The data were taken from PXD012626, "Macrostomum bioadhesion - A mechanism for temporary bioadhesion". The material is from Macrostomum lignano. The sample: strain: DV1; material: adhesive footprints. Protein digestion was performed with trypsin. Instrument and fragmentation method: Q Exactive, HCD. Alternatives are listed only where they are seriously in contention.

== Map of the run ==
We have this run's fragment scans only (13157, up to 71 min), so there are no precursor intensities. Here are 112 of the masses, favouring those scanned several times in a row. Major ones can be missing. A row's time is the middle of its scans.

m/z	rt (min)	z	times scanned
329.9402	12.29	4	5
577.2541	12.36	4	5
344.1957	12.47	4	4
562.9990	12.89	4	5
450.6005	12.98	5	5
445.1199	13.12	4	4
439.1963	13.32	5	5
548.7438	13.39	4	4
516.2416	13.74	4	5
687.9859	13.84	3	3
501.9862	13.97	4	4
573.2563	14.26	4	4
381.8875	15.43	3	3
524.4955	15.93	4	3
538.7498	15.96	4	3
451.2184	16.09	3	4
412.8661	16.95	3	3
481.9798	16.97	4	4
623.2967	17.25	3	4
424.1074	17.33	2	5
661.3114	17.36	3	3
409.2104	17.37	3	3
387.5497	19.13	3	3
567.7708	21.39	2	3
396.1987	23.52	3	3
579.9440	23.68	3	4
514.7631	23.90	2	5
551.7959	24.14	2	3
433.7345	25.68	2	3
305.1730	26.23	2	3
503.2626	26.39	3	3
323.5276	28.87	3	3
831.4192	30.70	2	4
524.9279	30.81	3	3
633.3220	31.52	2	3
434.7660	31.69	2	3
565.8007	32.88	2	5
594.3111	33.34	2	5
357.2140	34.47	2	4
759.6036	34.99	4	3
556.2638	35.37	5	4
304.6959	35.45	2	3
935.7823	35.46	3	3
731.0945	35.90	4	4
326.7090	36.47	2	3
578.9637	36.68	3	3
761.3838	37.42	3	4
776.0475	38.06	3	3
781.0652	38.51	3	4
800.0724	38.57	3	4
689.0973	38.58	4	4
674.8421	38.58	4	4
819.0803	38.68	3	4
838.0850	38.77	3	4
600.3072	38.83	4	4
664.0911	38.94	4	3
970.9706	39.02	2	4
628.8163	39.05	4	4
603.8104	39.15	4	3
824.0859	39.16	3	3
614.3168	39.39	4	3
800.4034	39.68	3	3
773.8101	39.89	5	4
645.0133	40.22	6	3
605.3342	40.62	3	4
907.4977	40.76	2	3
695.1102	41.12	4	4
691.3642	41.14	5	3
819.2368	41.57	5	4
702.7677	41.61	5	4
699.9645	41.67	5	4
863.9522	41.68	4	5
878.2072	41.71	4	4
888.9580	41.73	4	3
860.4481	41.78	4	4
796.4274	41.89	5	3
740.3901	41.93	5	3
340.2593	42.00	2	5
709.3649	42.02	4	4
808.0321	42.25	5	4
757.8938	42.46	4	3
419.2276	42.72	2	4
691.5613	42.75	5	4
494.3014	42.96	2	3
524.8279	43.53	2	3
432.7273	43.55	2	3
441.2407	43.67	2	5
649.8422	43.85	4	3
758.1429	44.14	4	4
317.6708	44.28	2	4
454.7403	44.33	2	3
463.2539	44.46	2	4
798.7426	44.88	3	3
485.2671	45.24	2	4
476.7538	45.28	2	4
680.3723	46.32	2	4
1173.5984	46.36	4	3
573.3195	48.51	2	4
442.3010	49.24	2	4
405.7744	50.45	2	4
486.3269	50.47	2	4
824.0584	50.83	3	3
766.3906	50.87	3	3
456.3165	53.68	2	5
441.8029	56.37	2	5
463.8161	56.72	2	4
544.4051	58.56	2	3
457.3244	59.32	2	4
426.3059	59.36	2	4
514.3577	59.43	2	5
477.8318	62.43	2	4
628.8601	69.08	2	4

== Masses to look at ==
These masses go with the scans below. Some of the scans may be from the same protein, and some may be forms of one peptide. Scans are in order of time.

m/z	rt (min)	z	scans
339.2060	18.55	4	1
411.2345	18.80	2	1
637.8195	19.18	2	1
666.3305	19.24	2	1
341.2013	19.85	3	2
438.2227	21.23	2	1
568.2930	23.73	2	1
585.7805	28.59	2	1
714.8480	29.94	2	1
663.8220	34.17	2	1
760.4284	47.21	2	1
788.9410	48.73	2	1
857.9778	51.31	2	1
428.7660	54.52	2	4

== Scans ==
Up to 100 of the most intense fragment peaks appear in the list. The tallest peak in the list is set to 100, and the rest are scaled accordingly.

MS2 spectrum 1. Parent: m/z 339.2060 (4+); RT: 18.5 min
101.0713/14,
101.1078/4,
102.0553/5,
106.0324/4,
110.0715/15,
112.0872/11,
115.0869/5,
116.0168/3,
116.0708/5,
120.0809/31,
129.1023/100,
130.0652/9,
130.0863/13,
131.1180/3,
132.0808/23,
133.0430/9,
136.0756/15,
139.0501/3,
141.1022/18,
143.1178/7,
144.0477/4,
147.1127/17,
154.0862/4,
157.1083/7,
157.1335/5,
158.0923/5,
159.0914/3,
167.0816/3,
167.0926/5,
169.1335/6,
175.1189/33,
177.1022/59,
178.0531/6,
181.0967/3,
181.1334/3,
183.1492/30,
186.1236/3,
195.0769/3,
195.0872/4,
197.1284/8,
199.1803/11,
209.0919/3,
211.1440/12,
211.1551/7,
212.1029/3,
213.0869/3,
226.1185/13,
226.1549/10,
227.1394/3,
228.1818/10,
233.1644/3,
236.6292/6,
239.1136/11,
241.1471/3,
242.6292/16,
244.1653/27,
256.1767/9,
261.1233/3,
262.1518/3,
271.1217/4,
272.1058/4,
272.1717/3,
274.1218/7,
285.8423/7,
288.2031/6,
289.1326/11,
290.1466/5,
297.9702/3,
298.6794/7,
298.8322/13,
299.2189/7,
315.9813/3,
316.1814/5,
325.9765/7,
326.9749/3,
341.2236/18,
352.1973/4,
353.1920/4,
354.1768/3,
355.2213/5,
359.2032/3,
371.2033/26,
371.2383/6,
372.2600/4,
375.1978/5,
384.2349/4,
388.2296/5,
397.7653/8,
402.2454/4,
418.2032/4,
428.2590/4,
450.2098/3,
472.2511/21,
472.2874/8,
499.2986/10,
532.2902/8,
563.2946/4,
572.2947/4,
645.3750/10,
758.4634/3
Annotation: 147.11 -> y1; 244.17 -> y2; 372.26 -> y3; 532.29 -> y4; 645.38 -> y5; 758.46 -> y6; 428.26 -> y7 2+; 285.84 -> y7 3+; 256.18 -> b2; 371.20 -> b3; 499.30 -> b4; 298.68 -> b5 2+; 355.22 -> b6 2+; 129.10 -> y1-H2O; 130.09 -> y1-NH3; 226.15 -> y2-H2O; 227.14 -> y2-NH3; 120.08 -> b2-NH3 2+; 353.19 -> b3-H2O; 354.18 -> b3-NH3; 177.10 -> b3-H2O 2+; 241.15 -> b4-H2O 2+; 228.18 -> a2; 101.11 -> immonium K; 112.09 -> immonium R-NH3; 133.04 -> immonium C(cam)
Match: RVDKPILC[Carbamidomethyl]KPK (confident)

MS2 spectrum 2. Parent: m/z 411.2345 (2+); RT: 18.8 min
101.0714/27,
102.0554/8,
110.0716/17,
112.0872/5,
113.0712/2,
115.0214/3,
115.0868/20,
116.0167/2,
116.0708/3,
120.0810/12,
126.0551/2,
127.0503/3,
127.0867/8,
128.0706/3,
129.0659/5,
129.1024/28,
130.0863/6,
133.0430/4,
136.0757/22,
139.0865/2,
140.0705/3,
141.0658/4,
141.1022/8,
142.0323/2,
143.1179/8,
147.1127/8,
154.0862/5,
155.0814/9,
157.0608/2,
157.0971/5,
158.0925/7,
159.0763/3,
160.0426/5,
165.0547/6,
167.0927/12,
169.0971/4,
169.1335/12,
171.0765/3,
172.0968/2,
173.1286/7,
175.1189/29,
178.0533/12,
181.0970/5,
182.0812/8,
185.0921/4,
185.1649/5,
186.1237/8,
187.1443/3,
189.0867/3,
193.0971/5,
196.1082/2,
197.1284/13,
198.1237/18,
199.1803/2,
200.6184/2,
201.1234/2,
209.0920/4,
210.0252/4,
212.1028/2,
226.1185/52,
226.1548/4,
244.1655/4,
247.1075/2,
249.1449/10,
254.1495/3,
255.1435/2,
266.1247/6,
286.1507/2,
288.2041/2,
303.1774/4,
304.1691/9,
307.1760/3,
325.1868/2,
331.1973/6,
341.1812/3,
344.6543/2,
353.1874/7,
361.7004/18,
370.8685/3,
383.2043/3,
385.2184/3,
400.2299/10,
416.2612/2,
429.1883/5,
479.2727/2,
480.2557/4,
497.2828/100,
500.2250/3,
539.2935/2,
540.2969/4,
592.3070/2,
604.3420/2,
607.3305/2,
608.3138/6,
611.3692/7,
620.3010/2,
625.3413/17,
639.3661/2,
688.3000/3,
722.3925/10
Annotation: 175.12 -> y1; 303.18 -> y2; 400.23 -> y3; 497.28 -> y4; 249.14 -> y4 2+; 625.34 -> y5; 722.39 -> y6; 361.70 -> y6 2+; 197.13 -> b2; 325.19 -> b3; 158.09 -> y1-NH3; 286.15 -> y2-NH3; 383.20 -> y3-NH3; 479.27 -> y4-H2O; 480.26 -> y4-NH3; 608.31 -> y5-NH3; 353.19 -> y6-NH3 2+; 307.18 -> b3-H2O; 169.13 -> a2; 101.07 -> immonium Q; 112.09 -> immonium R-NH3
Match: VPQPPQR (confident)

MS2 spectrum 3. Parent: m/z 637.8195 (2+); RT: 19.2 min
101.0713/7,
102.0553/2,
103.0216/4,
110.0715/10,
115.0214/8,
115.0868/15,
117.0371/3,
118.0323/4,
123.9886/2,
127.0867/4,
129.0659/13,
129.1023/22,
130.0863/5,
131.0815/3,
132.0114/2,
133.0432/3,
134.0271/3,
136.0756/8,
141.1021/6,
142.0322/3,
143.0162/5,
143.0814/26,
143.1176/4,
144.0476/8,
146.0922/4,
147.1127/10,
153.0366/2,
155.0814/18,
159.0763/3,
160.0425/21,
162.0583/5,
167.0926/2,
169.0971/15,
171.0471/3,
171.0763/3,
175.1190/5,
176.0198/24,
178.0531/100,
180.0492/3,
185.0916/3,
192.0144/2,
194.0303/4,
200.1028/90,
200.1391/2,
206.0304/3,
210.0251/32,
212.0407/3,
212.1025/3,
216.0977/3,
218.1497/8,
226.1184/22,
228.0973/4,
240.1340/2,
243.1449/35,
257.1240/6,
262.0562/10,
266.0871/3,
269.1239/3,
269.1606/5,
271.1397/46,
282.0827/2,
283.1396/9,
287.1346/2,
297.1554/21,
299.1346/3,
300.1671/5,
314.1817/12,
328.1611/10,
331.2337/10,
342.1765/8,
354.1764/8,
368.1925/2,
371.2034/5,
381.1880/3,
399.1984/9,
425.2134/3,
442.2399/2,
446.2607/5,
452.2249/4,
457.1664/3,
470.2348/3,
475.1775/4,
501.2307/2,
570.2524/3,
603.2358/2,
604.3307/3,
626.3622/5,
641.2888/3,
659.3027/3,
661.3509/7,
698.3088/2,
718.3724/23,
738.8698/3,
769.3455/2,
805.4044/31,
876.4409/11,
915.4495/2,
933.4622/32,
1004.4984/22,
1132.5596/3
Annotation: 147.11 -> y1; 218.15 -> y2; 331.23 -> y3; 446.26 -> y4; 604.33 -> y6; 661.35 -> y7; 718.37 -> y8; 805.40 -> y9; 876.44 -> y10; 933.46 -> y11; 1004.50 -> y12; 1132.56 -> y14; 143.08 -> b2; 200.10 -> b3; 271.14 -> b4; 342.18 -> b5; 399.20 -> b6; 470.23 -> b7; 129.10 -> y1-H2O; 130.09 -> y1-NH3; 200.14 -> y2-H2O; 915.45 -> y11-H2O; 381.19 -> b6-H2O; 452.22 -> b7-H2O; 115.09 -> a2; 243.14 -> a4; 314.18 -> a5; 371.20 -> a6; 442.24 -> a7; 216.10 -> internal GAS; 257.12 -> internal GAAG; 287.13 -> internal AGAS
Match: AAGAAGASGGGTDLAK (confident)

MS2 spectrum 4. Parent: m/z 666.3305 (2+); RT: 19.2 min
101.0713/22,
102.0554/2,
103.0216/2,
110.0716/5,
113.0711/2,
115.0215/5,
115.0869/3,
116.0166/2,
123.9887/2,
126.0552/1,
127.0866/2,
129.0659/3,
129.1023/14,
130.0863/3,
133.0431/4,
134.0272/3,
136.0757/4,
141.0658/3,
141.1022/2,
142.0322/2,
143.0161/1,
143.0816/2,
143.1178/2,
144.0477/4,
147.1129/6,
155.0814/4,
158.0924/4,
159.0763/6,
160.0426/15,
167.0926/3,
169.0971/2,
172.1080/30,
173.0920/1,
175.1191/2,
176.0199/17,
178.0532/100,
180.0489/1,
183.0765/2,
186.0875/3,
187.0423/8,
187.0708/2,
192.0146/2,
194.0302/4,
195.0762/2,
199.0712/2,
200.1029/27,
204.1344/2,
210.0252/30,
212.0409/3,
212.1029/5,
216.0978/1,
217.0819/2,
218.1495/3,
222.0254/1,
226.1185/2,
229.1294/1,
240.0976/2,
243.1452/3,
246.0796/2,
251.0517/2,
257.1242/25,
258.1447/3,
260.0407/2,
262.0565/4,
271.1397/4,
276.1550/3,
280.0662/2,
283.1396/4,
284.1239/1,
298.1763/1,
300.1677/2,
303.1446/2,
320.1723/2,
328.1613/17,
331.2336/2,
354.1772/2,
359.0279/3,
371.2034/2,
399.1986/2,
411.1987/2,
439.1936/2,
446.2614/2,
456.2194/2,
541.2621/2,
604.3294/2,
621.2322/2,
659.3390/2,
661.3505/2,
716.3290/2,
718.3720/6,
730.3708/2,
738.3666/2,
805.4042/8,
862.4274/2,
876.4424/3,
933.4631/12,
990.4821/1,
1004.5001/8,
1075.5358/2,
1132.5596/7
Against scan 3, the neutral mass is about 57.02 Da heavier. The peaks in common include that scan's y6, y7, y8, y9, y10, y11, y12 and y14. Moved by the same mass: scan 3's b2 to 200.10, b3 to 257.12, b4 to 328.16, b5 to 399.20, b6 to 456.22.
Annotation: 147.11 -> y1; 218.15 -> y2; 331.23 -> y3; 446.26 -> y4; 604.33 -> y6; 661.35 -> y7; 718.37 -> y8; 805.40 -> y9; 876.44 -> y10; 933.46 -> y11; 1004.50 -> y12; 1075.54 -> y13; 1132.56 -> y14; 129.07 -> b1; 200.10 -> b2; 257.12 -> b3; 328.16 -> b4; 399.20 -> b5; 456.22 -> b6; 129.10 -> y1-H2O; 130.09 -> y1-NH3; 101.07 -> a1; 172.11 -> a2; 229.13 -> a3; 300.17 -> a4; 371.20 -> a5; 216.10 -> internal GAS; 271.14 -> internal AGAA
Match: [Carbamidomethyl]-AAGAAGASGGGTDLAK (fairly confident)

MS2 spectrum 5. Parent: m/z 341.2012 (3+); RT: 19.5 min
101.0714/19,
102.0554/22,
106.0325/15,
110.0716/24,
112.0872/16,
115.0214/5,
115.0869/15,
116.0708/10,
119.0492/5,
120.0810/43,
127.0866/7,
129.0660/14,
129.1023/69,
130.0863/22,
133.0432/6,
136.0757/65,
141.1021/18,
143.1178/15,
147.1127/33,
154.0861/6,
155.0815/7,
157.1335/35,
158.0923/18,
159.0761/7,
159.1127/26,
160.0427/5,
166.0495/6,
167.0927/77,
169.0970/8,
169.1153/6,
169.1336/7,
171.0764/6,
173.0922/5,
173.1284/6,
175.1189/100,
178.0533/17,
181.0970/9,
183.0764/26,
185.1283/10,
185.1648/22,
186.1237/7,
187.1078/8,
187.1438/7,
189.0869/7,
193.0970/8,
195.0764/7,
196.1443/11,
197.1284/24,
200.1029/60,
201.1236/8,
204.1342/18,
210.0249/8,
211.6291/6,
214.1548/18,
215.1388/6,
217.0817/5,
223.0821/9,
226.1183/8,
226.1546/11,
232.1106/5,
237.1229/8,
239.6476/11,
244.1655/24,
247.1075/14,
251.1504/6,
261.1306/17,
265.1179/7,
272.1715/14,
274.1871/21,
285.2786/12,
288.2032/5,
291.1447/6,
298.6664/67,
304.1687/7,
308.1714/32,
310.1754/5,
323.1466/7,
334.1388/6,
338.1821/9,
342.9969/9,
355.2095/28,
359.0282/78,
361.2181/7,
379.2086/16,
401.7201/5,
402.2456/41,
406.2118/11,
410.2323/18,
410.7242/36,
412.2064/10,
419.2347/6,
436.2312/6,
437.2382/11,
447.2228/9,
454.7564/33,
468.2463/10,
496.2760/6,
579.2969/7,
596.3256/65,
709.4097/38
Annotation: 175.12 -> y1; 274.19 -> y2; 402.25 -> y3; 596.33 -> y4; 298.67 -> y4 2+; 709.41 -> y5; 355.21 -> y5 2+; 419.23 -> y6 2+; 454.76 -> y7 2+; 185.13 -> b2; 158.09 -> y1-NH3; 579.30 -> y4-NH3; 410.72 -> y6-NH3 2+; 157.13 -> a2; 436.23 -> internal QIH[Carbamidomethyl]; 101.07 -> immonium Q; 110.07 -> immonium H; 112.09 -> immonium R-NH3
Match: LAQIH[Carbamidomethyl]QVR (fairly confident)

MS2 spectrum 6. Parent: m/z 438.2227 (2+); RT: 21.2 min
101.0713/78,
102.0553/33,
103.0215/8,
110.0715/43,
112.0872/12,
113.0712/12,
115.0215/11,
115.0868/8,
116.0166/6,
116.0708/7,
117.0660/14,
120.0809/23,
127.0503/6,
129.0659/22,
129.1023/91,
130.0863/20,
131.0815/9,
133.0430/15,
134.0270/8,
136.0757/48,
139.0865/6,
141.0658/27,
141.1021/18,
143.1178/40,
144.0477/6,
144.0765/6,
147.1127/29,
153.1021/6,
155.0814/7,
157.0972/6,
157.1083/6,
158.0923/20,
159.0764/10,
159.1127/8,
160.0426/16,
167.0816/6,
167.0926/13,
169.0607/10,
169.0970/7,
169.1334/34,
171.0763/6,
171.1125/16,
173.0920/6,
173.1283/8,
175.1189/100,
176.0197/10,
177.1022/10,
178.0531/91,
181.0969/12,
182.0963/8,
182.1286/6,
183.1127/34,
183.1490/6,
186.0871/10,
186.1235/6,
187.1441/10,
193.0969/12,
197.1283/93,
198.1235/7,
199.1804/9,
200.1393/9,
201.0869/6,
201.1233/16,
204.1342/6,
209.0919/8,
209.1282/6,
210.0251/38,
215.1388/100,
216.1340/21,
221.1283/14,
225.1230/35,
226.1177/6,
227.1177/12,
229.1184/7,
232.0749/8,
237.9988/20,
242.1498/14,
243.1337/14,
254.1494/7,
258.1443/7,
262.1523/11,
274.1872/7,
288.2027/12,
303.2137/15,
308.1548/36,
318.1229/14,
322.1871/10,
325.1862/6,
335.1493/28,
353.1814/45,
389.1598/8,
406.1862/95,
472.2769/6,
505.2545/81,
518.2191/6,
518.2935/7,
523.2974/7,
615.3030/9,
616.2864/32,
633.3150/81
Annotation: 175.12 -> y1; 335.15 -> y2; 406.19 -> y3; 505.25 -> y4; 633.32 -> y5; 243.13 -> b2; 157.11 -> y1-H2O; 158.09 -> y1-NH3; 318.12 -> y2-NH3; 389.16 -> y3-NH3; 616.29 -> y5-NH3; 225.12 -> b2-H2O; 353.18 -> b3-H2O; 102.06 -> a1; 215.14 -> a2; 101.07 -> immonium Q; 112.09 -> immonium R-NH3; 133.04 -> immonium C(cam)
Match: ELQVAC[Carbamidomethyl]R (fairly confident)

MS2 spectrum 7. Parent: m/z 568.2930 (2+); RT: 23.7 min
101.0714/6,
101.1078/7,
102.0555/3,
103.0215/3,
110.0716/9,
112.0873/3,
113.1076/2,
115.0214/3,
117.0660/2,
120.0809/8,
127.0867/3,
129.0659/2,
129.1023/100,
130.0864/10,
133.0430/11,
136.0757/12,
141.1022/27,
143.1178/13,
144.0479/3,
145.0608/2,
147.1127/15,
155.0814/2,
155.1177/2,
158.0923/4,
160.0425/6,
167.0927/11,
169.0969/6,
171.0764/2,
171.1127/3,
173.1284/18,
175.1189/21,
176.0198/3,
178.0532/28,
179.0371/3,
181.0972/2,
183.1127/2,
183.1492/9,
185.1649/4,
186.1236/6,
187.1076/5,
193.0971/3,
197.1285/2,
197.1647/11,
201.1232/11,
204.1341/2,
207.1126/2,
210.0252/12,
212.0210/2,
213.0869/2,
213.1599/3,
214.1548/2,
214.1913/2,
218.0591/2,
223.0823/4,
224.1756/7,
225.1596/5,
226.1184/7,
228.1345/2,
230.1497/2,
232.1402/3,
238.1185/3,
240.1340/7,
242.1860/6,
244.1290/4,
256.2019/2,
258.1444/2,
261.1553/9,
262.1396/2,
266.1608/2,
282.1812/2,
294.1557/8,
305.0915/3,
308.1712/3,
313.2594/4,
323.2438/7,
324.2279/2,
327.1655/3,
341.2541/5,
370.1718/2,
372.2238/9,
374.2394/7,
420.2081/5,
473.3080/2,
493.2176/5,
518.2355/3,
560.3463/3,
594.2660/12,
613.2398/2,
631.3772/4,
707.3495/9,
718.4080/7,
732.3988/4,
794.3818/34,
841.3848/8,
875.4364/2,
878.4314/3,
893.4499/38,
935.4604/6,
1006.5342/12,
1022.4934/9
Annotation: 147.11 -> y1; 261.16 -> y2; 374.24 -> y3; 473.31 -> y4; 631.38 -> y6; 718.41 -> y7; 878.43 -> y8; 935.46 -> y9; 1022.49 -> y10; 201.12 -> b2; 258.14 -> b3; 875.44 -> b9; 129.10 -> y1-H2O; 130.09 -> y1-NH3; 244.13 -> y2-NH3; 183.11 -> b2-H2O; 240.13 -> b3-H2O; 173.13 -> a2; 230.15 -> a3; 101.11 -> immonium K; 133.04 -> immonium C(cam)
Match: ISGC[Carbamidomethyl]SASVLNK (confident)

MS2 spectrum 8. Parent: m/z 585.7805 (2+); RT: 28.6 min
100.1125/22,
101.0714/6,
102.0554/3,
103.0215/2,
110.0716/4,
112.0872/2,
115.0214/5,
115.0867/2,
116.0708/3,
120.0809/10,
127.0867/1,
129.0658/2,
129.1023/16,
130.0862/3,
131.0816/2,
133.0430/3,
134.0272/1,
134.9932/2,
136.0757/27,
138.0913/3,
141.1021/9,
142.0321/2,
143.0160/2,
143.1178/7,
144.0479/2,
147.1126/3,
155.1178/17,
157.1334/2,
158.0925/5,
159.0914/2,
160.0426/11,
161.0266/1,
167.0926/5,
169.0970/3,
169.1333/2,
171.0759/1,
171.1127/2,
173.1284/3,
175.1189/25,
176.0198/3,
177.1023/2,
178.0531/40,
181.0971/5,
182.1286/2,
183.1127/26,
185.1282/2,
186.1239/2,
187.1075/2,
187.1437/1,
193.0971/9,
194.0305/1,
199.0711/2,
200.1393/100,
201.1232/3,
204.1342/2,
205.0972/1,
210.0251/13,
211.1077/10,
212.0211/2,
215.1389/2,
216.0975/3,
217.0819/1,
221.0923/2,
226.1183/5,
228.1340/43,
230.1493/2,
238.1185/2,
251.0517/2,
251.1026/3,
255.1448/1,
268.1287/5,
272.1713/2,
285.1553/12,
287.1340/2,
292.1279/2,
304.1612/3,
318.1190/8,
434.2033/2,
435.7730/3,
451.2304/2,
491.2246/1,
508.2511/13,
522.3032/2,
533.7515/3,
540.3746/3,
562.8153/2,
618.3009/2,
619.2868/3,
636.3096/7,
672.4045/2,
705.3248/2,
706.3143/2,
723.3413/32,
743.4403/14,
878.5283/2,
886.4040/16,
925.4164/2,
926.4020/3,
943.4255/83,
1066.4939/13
Annotation: 175.12 -> y1; 304.16 -> y2; 451.23 -> y3; 508.25 -> y4; 636.31 -> y5; 723.34 -> y6; 886.40 -> y7; 943.43 -> y8; 228.13 -> b2; 285.16 -> b3; 158.09 -> y1-NH3; 287.13 -> y2-NH3; 434.20 -> y3-NH3; 491.22 -> y4-NH3; 618.30 -> y5-H2O; 619.29 -> y5-NH3; 705.32 -> y6-H2O; 706.31 -> y6-NH3; 925.42 -> y8-H2O; 926.40 -> y8-NH3; 211.11 -> b2-NH3; 268.13 -> b3-NH3; 200.14 -> a2; 143.12 -> internal LG-CO; 171.11 -> internal LG; 177.10 -> internal GF-CO; 193.10 -> internal GY-CO; 205.10 -> internal GF; 216.10 -> internal SQ; 221.09 -> internal GY; 251.10 -> internal YS; 101.07 -> immonium Q; 102.06 -> immonium E; 112.09 -> immonium R-NH3; 120.08 -> immonium F; 136.08 -> immonium Y
Match: NLGYSQGFER (confident)

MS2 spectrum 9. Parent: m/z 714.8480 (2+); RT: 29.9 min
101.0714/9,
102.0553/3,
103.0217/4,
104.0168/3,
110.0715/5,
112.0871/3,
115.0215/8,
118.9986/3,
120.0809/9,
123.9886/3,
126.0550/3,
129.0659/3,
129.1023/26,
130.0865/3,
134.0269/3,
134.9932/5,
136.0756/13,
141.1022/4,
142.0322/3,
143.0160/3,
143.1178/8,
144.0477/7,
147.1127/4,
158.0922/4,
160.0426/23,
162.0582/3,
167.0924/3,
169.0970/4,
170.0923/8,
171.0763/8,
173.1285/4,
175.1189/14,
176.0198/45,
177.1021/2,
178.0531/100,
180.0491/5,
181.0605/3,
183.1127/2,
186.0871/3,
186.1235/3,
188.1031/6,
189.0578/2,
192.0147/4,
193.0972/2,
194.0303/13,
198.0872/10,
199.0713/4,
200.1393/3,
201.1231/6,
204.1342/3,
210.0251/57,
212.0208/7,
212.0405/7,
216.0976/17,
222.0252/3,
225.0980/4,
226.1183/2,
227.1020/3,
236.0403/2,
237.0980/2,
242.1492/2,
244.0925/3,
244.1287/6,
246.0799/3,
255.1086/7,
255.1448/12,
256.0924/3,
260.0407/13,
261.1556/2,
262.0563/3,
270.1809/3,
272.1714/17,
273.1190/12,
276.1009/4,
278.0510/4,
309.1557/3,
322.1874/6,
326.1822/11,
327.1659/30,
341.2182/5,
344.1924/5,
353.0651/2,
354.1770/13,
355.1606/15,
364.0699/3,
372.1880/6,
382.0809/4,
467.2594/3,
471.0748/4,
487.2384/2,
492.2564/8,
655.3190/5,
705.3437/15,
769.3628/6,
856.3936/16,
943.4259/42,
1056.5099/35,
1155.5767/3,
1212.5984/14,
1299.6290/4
Annotation: 175.12 -> y1; 272.17 -> y2; 492.26 -> y4; 655.32 -> y5; 769.36 -> y6; 856.39 -> y7; 943.43 -> y8; 1056.51 -> y9; 1155.58 -> y10; 1212.60 -> y11; 1299.63 -> y12; 216.10 -> b2; 273.12 -> b3; 372.19 -> b4; 158.09 -> y1-NH3; 255.14 -> y2-NH3; 198.09 -> b2-H2O; 199.07 -> b2-NH3; 255.11 -> b3-H2O; 256.09 -> b3-NH3; 354.18 -> b4-H2O; 355.16 -> b4-NH3; 467.26 -> b5-H2O; 101.07 -> a1; 188.10 -> a2; 344.19 -> a4; 705.34 -> precursor-H2O 2+; 226.12 -> internal SGV-H2O; 244.13 -> internal SGV; 270.18 -> internal GVL; 112.09 -> immonium R-NH3; 136.08 -> immonium Y
Match: QSGVLSSNYGYPR as its M+1 isotope (confident)

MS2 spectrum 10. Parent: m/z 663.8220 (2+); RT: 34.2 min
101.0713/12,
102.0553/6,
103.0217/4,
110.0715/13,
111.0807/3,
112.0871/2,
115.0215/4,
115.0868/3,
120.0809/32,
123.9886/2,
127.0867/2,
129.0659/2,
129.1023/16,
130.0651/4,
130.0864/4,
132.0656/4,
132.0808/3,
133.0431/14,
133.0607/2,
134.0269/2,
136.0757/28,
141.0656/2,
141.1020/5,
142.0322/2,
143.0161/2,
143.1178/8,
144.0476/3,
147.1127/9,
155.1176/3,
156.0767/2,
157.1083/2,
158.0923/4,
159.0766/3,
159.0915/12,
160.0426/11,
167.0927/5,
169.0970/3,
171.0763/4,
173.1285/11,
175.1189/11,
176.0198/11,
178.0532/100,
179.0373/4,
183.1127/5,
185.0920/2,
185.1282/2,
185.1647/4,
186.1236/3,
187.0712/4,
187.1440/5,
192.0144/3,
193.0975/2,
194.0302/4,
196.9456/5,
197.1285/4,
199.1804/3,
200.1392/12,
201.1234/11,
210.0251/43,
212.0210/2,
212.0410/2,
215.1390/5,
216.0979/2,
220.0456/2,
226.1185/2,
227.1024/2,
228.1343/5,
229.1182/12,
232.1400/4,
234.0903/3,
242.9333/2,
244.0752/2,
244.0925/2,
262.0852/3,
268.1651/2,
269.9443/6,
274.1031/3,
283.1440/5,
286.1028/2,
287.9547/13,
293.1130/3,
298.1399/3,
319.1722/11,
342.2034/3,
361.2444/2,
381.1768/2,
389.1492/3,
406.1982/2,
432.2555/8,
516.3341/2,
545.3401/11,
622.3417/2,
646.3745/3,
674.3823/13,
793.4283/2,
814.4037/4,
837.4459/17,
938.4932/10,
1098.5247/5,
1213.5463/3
Annotation: 175.12 -> y1; 232.14 -> y2; 319.17 -> y3; 432.26 -> y4; 545.34 -> y5; 674.38 -> y6; 837.45 -> y7; 938.49 -> y8; 1098.52 -> y9; 1213.55 -> y10; 229.12 -> b2; 389.15 -> b3; 157.11 -> y1-H2O; 158.09 -> y1-NH3; 201.12 -> a2; 406.20 -> internal YEL; 102.06 -> immonium E; 112.09 -> immonium R-NH3; 133.04 -> immonium C(cam); 136.08 -> immonium Y
Match: LDC[Carbamidomethyl]TYELISGR (confident)

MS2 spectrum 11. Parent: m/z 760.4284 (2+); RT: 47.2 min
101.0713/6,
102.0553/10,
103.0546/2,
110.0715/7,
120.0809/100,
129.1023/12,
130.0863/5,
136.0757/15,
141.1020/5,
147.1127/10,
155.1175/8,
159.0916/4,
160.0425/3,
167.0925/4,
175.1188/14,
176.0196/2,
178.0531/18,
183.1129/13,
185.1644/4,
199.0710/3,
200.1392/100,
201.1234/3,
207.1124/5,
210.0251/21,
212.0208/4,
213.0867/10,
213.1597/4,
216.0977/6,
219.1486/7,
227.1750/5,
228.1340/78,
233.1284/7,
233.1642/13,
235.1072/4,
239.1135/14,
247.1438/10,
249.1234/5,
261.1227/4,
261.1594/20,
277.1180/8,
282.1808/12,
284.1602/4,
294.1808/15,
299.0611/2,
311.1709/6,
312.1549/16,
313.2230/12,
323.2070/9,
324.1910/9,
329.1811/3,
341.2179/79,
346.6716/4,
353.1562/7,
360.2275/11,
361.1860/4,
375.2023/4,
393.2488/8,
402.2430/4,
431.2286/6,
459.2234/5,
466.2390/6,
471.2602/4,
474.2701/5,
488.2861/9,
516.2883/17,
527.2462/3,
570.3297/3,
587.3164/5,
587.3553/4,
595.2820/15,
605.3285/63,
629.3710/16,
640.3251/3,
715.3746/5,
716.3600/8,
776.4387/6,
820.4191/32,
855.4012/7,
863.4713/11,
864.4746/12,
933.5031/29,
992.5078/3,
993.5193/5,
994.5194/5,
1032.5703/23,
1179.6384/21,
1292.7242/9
Annotation: 147.11 -> y1; 294.18 -> y2; 393.25 -> y3; 605.33 -> y5; 820.42 -> y7; 933.50 -> y8; 1032.57 -> y9; 1179.64 -> y10; 1292.72 -> y11; 228.13 -> b2; 341.22 -> b3; 488.29 -> b4; 587.36 -> b5; 129.10 -> y1-H2O; 130.09 -> y1-NH3; 587.32 -> y5-H2O; 715.37 -> y6-H2O; 716.36 -> y6-NH3; 323.21 -> b3-H2O; 324.19 -> b3-NH3; 471.26 -> b4-NH3; 570.33 -> b5-NH3; 200.14 -> a2; 313.22 -> a3; 183.11 -> internal IS-H2O; 185.16 -> internal VI-CO; 201.12 -> internal IS; 213.09 -> internal PD; 213.16 -> internal VI; 216.10 -> internal SQ; 219.15 -> internal FV-CO; 227.18 -> internal LL; 233.16 -> internal LF-CO; 247.14 -> internal FV; 261.16 -> internal LF; 311.17 -> internal ISQ-H2O; 312.15 -> internal PDV; 329.18 -> internal ISQ; 360.23 -> internal LFV; 459.22 -> internal PDVF; 101.07 -> immonium Q; 120.08 -> immonium F
Match: NLLFVISQPDVFK (confident)

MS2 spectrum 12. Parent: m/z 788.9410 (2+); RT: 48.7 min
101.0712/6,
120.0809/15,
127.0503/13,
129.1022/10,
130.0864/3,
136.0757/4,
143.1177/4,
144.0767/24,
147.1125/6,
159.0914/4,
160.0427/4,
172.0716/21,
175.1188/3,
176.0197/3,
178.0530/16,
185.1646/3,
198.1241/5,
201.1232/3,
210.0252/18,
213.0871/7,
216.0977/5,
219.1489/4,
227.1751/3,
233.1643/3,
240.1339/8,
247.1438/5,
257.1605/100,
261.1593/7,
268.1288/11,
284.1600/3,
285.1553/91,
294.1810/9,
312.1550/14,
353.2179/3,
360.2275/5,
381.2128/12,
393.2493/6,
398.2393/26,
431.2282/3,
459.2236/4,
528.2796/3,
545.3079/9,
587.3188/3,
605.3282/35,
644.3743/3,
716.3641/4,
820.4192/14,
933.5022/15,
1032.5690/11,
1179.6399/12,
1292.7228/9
Relative to scan 11, the neutral mass is about 57.03 Da heavier. Recurring here: that scan's y2, y3, y5, y7, y8, y9, y10 and y11. Moved by the same mass: that scan's b2 to 285.16, b3 to 398.24, b4 to 545.31, b5 to 644.37.
Annotation: 147.11 -> y1; 294.18 -> y2; 393.25 -> y3; 605.33 -> y5; 820.42 -> y7; 933.50 -> y8; 1032.57 -> y9; 1179.64 -> y10; 1292.72 -> y11; 172.07 -> b1; 285.16 -> b2; 398.24 -> b3; 545.31 -> b4; 644.37 -> b5; 129.10 -> y1-H2O; 130.09 -> y1-NH3; 587.32 -> y5-H2O; 716.36 -> y6-NH3; 268.13 -> b2-NH3; 381.21 -> b3-NH3; 528.28 -> b4-NH3; 144.08 -> a1; 257.16 -> a2; 201.12 -> internal IS; 213.09 -> internal PD; 216.10 -> internal SQ; 219.15 -> internal FV-CO; 227.18 -> internal LL; 233.16 -> internal LF-CO; 247.14 -> internal FV; 261.16 -> internal LF; 312.16 -> internal PDV; 360.23 -> internal LFV; 459.22 -> internal PDVF; 101.07 -> immonium Q; 120.08 -> immonium F
Match: [Carbamidomethyl]-NLLFVISQPDVFK (leaning)

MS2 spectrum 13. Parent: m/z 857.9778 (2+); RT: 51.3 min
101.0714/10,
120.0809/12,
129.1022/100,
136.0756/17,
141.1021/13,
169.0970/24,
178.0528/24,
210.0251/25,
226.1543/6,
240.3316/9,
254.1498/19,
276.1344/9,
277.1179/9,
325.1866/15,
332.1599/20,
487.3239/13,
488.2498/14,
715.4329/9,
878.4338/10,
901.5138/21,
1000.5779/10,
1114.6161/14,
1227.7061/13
Annotation: 487.32 -> y5; 715.43 -> y7; 901.51 -> y8; 1000.58 -> y9; 1114.62 -> y10; 1227.71 -> y11; 254.15 -> b2; 325.19 -> b3; 488.25 -> b4; 129.10 -> a1; 226.15 -> a2; 141.10 -> internal PA-CO; 169.10 -> internal PA; 332.16 -> internal PAY; 136.08 -> immonium Y
Match: [Carbamidomethyl]-VPAYLNVWDIAGLVK (leaning)

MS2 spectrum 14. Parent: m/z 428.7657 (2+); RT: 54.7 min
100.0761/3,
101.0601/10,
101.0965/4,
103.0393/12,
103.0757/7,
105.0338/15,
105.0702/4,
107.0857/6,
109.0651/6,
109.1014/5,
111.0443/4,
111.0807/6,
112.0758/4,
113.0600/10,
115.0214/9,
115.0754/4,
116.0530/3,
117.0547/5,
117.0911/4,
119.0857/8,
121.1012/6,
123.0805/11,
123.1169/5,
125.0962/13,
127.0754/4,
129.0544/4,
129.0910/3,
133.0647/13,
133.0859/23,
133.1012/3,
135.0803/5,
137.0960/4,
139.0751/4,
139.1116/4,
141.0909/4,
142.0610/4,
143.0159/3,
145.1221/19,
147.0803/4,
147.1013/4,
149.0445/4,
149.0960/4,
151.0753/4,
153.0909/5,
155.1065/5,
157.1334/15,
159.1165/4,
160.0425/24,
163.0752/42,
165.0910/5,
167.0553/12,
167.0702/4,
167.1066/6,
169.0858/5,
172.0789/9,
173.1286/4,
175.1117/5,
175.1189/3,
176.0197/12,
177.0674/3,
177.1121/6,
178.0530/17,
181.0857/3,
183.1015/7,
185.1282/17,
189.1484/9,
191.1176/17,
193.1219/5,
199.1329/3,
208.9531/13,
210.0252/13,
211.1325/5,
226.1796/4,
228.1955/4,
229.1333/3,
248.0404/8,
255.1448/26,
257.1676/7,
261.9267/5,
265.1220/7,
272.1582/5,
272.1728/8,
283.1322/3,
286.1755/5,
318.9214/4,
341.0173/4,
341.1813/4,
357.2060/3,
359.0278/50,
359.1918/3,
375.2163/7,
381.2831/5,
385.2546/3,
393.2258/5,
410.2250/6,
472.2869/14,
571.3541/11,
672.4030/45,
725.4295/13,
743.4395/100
Annotation: no ion series assigned
Match: no peptide assigned

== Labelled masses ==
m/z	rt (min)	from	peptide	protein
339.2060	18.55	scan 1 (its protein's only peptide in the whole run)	RVDKPILC[Carbamidomethyl]KPK	VWFA domain-containing protein (A0A267EFJ6) (rests on one peptide)
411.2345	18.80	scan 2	VPQPPQR	Serine protease 12 (A0A267GQH1)
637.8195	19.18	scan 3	AAGAAGASGGGTDLAK	NAC-A/B domain-containing protein (A0A1I8H889)
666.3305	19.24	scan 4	[Carbamidomethyl]-AAGAAGASGGGTDLAK	NAC-A/B domain-containing protein (A0A1I8H889)
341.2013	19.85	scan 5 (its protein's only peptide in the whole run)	LAQIH[Carbamidomethyl]QVR	Uncharacterized protein (A0A267E4I6) (rests on one peptide)
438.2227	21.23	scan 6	ELQVAC[Carbamidomethyl]R	Serine protease 12 (A0A267GQH1)
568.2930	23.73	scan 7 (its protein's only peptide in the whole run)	ISGC[Carbamidomethyl]SASVLNK	Peptidase S1 domain-containing protein (A0A267FJZ0) (rests on one peptide)
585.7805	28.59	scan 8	NLGYSQGFER	Serine protease 12 (A0A267GQH1)
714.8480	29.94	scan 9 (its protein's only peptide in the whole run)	QSGVLSSNYGYPR as its M+1 isotope	CUB domain-containing protein (A0A267G912) (rests on one peptide)
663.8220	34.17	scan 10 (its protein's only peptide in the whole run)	LDC[Carbamidomethyl]TYELISGR	CUB domain-containing protein (A0A267G912) (rests on one peptide)
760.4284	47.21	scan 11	NLLFVISQPDVFK	NAC-A/B domain-containing protein (A0A1I8H889)
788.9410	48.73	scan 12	[Carbamidomethyl]-NLLFVISQPDVFK (uncertain)	NAC-A/B domain-containing protein (A0A1I8H889), if the peptide is right
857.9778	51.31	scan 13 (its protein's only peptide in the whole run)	[Carbamidomethyl]-VPAYLNVWDIAGLVK (uncertain)	Obg-like ATPase 1 (A0A267H8F1), if the peptide is right (rests on one peptide)
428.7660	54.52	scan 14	unassigned	-

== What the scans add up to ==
- Scans 2, 6 and 8: 3 peptides of Serine protease 12 (BOX15_Mlig019311g1, A0A267GQH1). These scans cover residues 187-193, 941-950 and 1086-1092 of its 1452 residues.
- Scans 3, 4 and 11: 2 peptides of NAC-A/B domain-containing protein (A0A1I8H889). These scans cover residues 182-194 and 237-252 of its 310 residues. Scan 12 may belong here too.
- Scans 9 and 10: 2 peptides of CUB domain-containing protein (BOX15_Mlig018739g2, A0A267G912). These scans cover residues 28-40 and 50-60 of its 173 residues.